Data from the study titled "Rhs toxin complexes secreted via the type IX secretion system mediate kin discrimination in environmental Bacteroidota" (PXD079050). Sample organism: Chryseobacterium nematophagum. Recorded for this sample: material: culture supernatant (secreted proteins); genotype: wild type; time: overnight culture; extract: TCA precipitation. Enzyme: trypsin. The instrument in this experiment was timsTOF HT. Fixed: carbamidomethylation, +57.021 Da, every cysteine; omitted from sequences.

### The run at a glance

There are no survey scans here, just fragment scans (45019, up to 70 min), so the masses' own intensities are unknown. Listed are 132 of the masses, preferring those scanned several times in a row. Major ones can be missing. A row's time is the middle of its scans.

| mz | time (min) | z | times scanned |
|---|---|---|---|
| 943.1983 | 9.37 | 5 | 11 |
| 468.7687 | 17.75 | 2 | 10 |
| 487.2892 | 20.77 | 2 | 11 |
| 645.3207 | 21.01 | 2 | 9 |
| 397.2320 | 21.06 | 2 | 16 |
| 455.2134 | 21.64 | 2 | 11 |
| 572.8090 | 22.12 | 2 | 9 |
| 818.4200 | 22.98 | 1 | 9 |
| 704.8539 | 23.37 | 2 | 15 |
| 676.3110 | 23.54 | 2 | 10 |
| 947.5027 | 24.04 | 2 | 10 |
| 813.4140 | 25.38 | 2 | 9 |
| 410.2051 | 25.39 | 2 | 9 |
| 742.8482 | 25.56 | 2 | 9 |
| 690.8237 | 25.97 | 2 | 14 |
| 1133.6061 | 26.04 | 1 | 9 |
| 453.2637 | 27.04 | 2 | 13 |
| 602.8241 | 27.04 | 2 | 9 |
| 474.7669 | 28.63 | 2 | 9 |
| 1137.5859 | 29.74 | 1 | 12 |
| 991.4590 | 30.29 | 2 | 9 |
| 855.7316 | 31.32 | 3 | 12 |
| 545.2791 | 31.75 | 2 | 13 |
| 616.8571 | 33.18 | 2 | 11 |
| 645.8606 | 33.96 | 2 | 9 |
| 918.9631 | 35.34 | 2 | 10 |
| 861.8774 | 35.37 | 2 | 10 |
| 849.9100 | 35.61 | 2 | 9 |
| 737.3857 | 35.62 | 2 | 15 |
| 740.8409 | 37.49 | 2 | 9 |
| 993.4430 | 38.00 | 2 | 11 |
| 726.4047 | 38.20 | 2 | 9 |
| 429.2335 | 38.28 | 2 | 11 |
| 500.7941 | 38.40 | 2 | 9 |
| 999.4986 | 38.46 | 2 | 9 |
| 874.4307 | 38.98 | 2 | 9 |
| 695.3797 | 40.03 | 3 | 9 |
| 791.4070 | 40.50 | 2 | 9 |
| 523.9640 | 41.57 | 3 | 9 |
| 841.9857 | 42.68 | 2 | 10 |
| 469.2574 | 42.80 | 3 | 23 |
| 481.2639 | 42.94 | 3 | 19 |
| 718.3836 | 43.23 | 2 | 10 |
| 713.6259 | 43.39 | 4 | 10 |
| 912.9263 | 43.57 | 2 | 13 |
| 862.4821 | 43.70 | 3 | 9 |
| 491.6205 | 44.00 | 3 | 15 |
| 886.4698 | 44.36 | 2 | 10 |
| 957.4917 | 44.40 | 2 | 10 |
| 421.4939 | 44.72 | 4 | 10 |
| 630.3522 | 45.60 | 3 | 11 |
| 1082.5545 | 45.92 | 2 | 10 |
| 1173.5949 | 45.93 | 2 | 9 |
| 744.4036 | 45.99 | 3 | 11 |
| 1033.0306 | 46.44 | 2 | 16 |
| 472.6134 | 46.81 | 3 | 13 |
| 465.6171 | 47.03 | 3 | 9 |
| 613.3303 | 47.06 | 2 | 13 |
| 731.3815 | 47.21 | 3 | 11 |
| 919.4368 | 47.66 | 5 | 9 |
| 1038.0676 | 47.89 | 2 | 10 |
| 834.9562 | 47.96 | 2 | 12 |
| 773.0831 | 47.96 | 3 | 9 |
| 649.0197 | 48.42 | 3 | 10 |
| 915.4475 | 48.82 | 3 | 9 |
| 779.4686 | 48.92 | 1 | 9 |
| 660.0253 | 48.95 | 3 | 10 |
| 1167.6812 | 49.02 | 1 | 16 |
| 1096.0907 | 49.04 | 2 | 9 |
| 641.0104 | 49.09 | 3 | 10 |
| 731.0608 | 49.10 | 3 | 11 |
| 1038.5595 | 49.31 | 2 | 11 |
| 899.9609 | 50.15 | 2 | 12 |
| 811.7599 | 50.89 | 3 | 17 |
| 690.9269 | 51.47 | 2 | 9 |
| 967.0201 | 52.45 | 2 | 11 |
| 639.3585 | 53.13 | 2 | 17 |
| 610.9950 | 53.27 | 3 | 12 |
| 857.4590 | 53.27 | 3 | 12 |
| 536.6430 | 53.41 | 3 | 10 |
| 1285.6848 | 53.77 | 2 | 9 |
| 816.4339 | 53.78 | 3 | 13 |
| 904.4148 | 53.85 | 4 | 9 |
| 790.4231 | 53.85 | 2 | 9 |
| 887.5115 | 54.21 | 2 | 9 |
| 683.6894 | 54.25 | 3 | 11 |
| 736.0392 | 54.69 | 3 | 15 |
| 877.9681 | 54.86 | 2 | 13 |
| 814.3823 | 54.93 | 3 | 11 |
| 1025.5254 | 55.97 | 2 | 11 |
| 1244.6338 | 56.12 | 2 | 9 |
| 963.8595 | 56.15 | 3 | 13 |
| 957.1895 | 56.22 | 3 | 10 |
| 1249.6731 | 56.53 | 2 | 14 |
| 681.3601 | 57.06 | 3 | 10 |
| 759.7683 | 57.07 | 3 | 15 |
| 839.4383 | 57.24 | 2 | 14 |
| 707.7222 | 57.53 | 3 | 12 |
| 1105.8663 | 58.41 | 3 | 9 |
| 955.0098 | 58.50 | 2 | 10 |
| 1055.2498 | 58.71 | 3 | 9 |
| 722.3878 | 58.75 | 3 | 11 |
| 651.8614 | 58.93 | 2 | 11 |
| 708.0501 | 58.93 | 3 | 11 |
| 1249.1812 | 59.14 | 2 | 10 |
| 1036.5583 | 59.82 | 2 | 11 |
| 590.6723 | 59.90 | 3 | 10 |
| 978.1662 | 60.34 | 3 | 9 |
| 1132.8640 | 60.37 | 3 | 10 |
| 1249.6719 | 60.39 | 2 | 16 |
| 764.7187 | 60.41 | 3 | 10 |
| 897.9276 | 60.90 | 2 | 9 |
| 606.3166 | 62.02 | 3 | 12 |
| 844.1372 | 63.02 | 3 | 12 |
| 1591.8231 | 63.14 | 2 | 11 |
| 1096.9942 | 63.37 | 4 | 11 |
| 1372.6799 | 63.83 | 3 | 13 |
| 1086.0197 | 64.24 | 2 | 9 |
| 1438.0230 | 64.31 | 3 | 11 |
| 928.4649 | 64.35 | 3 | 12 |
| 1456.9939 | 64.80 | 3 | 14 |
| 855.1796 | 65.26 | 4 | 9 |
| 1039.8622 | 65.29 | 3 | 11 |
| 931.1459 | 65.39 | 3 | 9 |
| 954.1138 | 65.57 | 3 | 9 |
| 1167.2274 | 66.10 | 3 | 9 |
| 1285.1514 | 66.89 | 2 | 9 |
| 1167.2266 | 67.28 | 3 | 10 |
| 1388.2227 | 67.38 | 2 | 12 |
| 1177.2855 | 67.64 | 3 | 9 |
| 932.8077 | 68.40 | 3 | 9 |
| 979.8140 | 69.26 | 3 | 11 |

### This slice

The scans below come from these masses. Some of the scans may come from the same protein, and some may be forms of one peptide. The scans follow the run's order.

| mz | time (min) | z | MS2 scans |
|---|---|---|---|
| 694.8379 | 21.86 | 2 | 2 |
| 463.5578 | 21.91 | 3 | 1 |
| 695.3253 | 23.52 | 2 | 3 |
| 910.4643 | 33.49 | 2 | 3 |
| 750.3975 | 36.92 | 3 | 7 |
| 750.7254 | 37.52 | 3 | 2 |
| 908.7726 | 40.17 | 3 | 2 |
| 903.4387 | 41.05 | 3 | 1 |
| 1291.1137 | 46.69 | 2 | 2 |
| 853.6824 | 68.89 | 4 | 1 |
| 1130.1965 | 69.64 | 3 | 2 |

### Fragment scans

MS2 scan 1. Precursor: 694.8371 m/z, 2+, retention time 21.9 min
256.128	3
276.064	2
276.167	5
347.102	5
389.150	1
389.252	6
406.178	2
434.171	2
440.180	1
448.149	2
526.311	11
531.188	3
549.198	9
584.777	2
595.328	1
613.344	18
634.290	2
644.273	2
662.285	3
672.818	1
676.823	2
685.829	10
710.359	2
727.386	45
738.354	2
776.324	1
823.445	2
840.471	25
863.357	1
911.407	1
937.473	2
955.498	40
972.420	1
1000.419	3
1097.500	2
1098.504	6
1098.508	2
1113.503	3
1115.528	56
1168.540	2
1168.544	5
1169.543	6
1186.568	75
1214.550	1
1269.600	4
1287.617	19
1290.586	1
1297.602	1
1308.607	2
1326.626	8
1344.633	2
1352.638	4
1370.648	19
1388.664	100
Interpretation: TTACDINSHITR
How sure: 99%
Labelled peaks: 276.17 is y2 | 389.25 is y3 | 526.31 is y4 | 613.34 is y5 | 727.39 is y6 | 840.47 is y7 | 955.50 is y8 | 1115.53 is y9 | 1186.57 is y10 | 1287.62 is y11 | 434.17 is b4 | 549.20 is b5 | 662.29 is b6 | 776.32 is b7 | 863.36 is b8 | 1000.42 is b9 | 1113.50 is b10 | 1214.55 is b11 | 595.33 is y5-18 | 710.36 is y6-17 | 823.45 is y7-17 | 1098.50 is y9-17 | 1169.54 is y10-17 | 584.78 is y10-18^2+ | 1269.60 is y11-18 | 256.13 is b3-18 | 531.19 is b5-18 | 644.27 is b6-18 | 406.18 is a4 | 634.29 is a6 | 972.42 is a9 | 685.83 is prec-18^2+ | 1388.66 is prec | 276.06 is int. CD | 347.10 is int. ACD | 389.15 is int. CDI | 448.15 is int. TACD

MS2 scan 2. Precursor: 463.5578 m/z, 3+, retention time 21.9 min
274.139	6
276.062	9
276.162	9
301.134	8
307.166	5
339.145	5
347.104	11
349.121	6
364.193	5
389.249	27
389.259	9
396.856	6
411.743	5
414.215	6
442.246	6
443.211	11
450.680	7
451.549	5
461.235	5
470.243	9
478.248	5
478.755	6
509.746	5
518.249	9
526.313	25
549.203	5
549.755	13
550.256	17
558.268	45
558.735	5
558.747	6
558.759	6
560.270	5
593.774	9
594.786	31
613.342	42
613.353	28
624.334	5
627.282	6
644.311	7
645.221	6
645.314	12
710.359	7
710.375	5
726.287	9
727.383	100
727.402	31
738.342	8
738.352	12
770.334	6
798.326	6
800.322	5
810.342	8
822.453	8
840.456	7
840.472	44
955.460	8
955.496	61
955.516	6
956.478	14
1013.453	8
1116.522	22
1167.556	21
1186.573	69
Same neutral mass as scan 1, in a different charge state and at about the same time. Recurring here: scan 1's y2, y3, y4, y5, y6, y7, y8 and y10.
Interpretation: TTACDINSHITR
How sure: 99%
Labelled peaks: 276.16 is y2 | 389.25 is y3 | 526.31 is y4 | 613.34 is y5 | 727.38 is y6 | 364.19 is y6^2+ | 840.47 is y7 | 955.50 is y8 | 478.25 is y8^2+ | 558.27 is y9^2+ | 1186.57 is y10 | 593.77 is y10^2+ | 644.31 is y11^2+ | 274.14 is b3 | 549.20 is b5 | 710.36 is y6-17 | 822.45 is y7-18 | 549.76 is y9-17^2+ | 276.06 is int. CD | 347.10 is int. ACD | 478.76 is y8^2+ isotope | 550.26 is y9-17^2+ isotope

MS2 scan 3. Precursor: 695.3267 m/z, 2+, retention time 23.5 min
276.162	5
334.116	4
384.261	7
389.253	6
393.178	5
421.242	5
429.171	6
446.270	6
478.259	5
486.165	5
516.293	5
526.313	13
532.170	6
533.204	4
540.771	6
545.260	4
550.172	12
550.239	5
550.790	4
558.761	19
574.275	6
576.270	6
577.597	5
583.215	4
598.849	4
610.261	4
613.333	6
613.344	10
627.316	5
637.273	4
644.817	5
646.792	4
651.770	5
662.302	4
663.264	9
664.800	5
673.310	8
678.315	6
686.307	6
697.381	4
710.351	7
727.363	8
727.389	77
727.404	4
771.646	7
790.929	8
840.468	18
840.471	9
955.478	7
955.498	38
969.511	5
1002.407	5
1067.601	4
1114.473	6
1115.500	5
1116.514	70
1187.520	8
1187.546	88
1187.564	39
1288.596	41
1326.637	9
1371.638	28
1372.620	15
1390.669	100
Interpretation: unassigned

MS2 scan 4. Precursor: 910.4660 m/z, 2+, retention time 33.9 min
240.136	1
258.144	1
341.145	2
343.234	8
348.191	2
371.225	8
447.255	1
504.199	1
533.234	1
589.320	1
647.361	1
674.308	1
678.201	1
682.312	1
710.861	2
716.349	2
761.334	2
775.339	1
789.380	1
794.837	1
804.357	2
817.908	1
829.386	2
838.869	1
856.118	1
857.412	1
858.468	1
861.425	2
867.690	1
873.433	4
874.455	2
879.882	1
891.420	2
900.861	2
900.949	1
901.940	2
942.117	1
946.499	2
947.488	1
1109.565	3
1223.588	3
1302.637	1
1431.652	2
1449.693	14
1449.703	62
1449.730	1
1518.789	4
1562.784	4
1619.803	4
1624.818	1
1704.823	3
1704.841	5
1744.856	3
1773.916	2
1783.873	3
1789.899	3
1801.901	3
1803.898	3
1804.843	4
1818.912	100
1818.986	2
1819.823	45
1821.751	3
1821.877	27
Interpretation: ISGIPENYSVNGAAVNSK
How sure: 90%
Labelled peaks: 348.19 is y3 | 447.26 is y4 | 589.32 is y6 | 946.50 is y10 | 1109.57 is y11 | 1223.59 is y12 | 1449.69 is y14 | 1562.78 is y15 | 1619.80 is y16 | 258.14 is b3 | 371.23 is b4 | 1302.64 is b13 | 716.35 is y14-18^2+ | 240.14 is b3-18 | 857.41 is b8-17 | 343.23 is a4 | 901.94 is prec-17^2+

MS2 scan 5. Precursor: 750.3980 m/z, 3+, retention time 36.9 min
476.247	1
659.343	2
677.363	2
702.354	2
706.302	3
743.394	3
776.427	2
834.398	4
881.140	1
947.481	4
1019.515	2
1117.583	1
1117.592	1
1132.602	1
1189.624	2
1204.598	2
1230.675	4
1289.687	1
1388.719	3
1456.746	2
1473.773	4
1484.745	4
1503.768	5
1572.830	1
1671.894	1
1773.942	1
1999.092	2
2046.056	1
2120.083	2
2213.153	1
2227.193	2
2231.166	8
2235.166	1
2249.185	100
Interpretation: KGTQYVVQDLGIIKDDASNGK
How sure: 99%
Labelled peaks: 476.25 is y5 | 706.30 is y7 | 834.40 is y8 | 947.48 is y9 | 1117.58 is y11 | 1230.68 is y12 | 1572.83 is y15 | 1671.89 is y16 | 677.36 is b6 | 776.43 is b7 | 1019.52 is b9 | 1132.60 is b10 | 1189.62 is b11 | 1773.94 is b16 | 2046.06 is b19 | 2249.19 is prec

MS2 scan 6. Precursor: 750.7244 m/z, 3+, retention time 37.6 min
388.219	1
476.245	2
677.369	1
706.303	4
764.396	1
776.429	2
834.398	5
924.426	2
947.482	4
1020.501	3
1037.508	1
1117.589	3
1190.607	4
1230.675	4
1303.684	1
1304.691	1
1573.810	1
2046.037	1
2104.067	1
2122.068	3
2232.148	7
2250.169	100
Against scan 5, the neutral mass is about 0.98 Da heavier. Shared peaks include scan 5's b6, b7, y5, y7, y8, y9, y11 and y12. Shifted by that mass: scan 5's b9 to 1020.50, b11 to 1190.61, y15 to 1573.81.
Interpretation: KGTQYVVQ[Deamidated]DLGIIKDDASNGK
How sure: 95%
Labelled peaks: 476.25 is y5 | 706.30 is y7 | 834.40 is y8 | 947.48 is y9 | 1117.59 is y11 | 1230.68 is y12 | 1573.81 is y15 | 2122.07 is y20 | 677.37 is b6 | 776.43 is b7 | 1020.50 is b9 | 1190.61 is b11 | 1303.68 is b12 | 2104.07 is b20 | 2250.17 is prec | 1304.69 is b12 isotope

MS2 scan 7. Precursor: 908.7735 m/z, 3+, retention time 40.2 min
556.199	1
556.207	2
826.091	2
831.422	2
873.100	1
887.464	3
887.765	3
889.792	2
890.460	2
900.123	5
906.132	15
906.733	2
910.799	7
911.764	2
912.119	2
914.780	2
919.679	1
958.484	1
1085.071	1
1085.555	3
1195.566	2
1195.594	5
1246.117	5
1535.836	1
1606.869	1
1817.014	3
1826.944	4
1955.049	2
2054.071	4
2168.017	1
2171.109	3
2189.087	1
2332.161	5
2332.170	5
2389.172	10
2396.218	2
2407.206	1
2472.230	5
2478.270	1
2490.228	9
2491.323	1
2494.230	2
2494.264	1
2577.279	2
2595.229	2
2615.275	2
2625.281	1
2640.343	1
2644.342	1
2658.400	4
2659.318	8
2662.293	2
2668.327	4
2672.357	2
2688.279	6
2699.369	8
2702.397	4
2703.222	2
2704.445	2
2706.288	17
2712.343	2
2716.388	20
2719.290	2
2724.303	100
Interpretation: M[Oxidation]STGYDGNIYATSNAGNQFLQISKK
How sure: 90%
Labelled peaks: 1535.84 is y14 | 1606.87 is y15 | 2054.07 is y19 | 1085.07 is y20^2+ | 2332.16 is y21 | 2389.17 is y22 | 2490.23 is y23 | 2577.28 is y24 | 556.21 is b5 | 2472.23 is y23-18 | 2724.30 is prec

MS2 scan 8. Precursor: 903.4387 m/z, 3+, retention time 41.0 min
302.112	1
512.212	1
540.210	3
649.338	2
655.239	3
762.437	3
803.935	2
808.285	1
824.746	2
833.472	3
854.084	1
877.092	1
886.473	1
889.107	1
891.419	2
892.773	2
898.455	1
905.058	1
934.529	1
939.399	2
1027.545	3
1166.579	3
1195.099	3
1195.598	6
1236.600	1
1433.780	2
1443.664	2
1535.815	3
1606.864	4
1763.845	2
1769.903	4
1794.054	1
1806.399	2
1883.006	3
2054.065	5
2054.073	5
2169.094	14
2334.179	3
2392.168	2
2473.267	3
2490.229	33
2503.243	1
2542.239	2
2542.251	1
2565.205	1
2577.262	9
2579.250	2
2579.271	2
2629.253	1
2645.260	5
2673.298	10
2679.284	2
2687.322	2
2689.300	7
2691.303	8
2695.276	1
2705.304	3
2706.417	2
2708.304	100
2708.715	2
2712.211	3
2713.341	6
Relative to scan 7, this peptide measures about 16.00 Da lighter. The peaks in common include scan 7's y14, y15, y19, y23 and y24. Shifted by that mass: that scan's b5 to 540.21.
Interpretation: MSTGYDGNIYATSNAGNQFLQISKK
How sure: 90%
Labelled peaks: 1535.82 is y14 | 1606.86 is y15 | 803.94 is y15^2+ | 1769.90 is y16 | 1883.01 is y17 | 2054.07 is y19 | 1027.55 is y19^2+ | 2169.09 is y20 | 1166.58 is y21^2+ | 1195.10 is y22^2+ | 2490.23 is y23 | 2577.26 is y24 | 540.21 is b5 | 655.24 is b6 | 939.40 is b9 | 1236.60 is y23-18^2+ | 302.11 is b3-18 | 808.29 is b8-18 | 2708.30 is prec | 1195.60 is y22^2+ isotope

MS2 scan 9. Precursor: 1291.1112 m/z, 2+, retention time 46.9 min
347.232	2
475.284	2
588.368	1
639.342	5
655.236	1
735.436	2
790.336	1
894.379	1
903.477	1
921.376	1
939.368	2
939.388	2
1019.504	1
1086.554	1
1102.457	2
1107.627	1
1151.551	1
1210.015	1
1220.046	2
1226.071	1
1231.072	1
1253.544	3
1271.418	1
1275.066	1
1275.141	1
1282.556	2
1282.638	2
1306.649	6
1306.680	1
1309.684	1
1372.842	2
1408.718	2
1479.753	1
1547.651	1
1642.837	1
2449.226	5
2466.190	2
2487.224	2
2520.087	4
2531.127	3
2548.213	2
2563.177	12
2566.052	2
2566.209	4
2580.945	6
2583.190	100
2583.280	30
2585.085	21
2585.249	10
Interpretation: MSTGYDGNIYATSN[Deamidated]AGNQFLQISK
How sure: 30%
Other possibilities: MSTGYDGNIYATSNAGNQ[Deamidated]FLQISK (confidence 20%); MSTGYDGNIYATSNAGN[Deamidated]QFLQISK (confidence 15%)
Labelled peaks (top candidate): 347.23 is y3 | 475.28 is y4 | 588.37 is y5 | 735.44 is y6 | 1408.72 is y13 | 1479.75 is y14 | 1642.84 is y15 | 655.24 is b6 | 939.39 is b9 | 1102.46 is b10 | 1547.65 is b15 | 921.38 is b9-18

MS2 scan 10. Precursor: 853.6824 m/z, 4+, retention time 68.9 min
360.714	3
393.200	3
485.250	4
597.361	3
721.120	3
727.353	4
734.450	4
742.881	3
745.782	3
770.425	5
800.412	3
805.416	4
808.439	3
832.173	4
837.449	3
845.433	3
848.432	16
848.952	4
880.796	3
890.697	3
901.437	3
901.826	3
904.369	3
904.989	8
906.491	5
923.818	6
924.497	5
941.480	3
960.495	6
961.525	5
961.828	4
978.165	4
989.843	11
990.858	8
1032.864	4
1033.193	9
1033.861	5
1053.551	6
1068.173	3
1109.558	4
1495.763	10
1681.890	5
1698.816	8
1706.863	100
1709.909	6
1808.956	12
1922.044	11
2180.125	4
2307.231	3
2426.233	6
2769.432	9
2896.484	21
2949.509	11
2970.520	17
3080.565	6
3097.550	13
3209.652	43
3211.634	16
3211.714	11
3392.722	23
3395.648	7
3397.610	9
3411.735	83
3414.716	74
Interpretation: SDLEAQMESLKEELLSLKQNHEQEVNTLR
How sure: 90%
Labelled peaks: 1495.76 is y12 | 848.43 is y14^2+ | 1808.96 is y15 | 904.99 is y15^2+ | 1922.04 is y16 | 961.53 is y16^2+ | 2180.13 is y18 | 2896.48 is y24 | 989.84 is y25^3+ | 1032.86 is y26^3+ | 3209.65 is y27 | 904.37 is b8 | 2949.51 is y25-18 | 1698.82 is b15-18 | 1033.19 is y26^3+ isotope

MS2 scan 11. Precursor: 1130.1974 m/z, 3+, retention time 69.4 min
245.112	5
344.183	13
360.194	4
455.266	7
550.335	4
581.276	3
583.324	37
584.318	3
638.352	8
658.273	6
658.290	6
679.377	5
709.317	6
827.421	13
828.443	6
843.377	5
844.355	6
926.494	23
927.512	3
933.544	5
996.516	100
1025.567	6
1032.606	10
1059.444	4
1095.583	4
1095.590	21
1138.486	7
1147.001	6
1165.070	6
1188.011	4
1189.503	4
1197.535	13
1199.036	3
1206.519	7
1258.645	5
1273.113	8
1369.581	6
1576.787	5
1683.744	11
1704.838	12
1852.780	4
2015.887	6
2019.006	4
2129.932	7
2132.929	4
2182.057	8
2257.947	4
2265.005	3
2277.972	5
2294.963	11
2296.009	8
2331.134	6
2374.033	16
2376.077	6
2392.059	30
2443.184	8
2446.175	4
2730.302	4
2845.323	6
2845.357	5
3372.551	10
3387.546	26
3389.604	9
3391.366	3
Interpretation: no confident match
A peptide near this m/z would explain some peaks: ETQNANWTNFYSNIQGFNYVPGYEYVLR (3+), giving 550.34 is y4 | 679.38 is y5 | 844.36 is b7 | 996.52 is y8 | 1059.44 is b9 | 1095.58 is y9 | 1206.52 is b10 | 1258.65 is y10 | 1369.58 is b11 | 1576.79 is y13 | 1683.74 is b14 | 1704.84 is y14 | 2015.89 is b17 | 2019.01 is y17 | 2129.93 is b18 | 2182.06 is y18 | 2392.06 is b20 | 2443.18 is y20 | 2730.30 is y22

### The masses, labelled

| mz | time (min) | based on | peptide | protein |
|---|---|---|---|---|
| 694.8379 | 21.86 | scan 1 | TTACDINSHITR | T9SS C-terminal target domain-containing protein (A0A3M7LGI3) |
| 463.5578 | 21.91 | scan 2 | TTACDINSHITR | T9SS C-terminal target domain-containing protein (A0A3M7LGI3) |
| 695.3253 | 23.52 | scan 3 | unknown | - |
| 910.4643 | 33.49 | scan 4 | ISGIPENYSVNGAAVNSK | T9SS C-terminal target domain-containing protein (A0A3M7LGI3) |
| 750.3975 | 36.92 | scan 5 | KGTQYVVQDLGIIKDDASNGK | T9SS C-terminal target domain-containing protein (A0A3M7LGI3) |
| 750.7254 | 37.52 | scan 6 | KGTQYVVQ[Deamidated]DLGIIKDDASNGK | T9SS C-terminal target domain-containing protein (A0A3M7LGI3) |
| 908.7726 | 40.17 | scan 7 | M[Oxidation]STGYDGNIYATSNAGNQFLQISKK | T9SS C-terminal target domain-containing protein (A0A3M7LGI3) |
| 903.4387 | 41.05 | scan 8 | MSTGYDGNIYATSNAGNQFLQISKK | T9SS C-terminal target domain-containing protein (A0A3M7LGI3) |
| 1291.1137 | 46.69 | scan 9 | MSTGYDGNIYATSN[Deamidated]AGNQFLQISK (only a guess) | T9SS C-terminal target domain-containing protein (A0A3M7LGI3), if the peptide is right |
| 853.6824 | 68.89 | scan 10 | SDLEAQMESLKEELLSLKQNHEQEVNTLR | - |
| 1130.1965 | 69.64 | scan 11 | unknown | - |

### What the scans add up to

- Scans 1, 2, 4, 5, 6, 7 and 8: 4 peptides of T9SS C-terminal target domain-containing protein (D1632_00030, A0A3M7LGI3). These scans cover residues 128-184 and 231-248 of its 388 residues. Scan 9 may belong here too.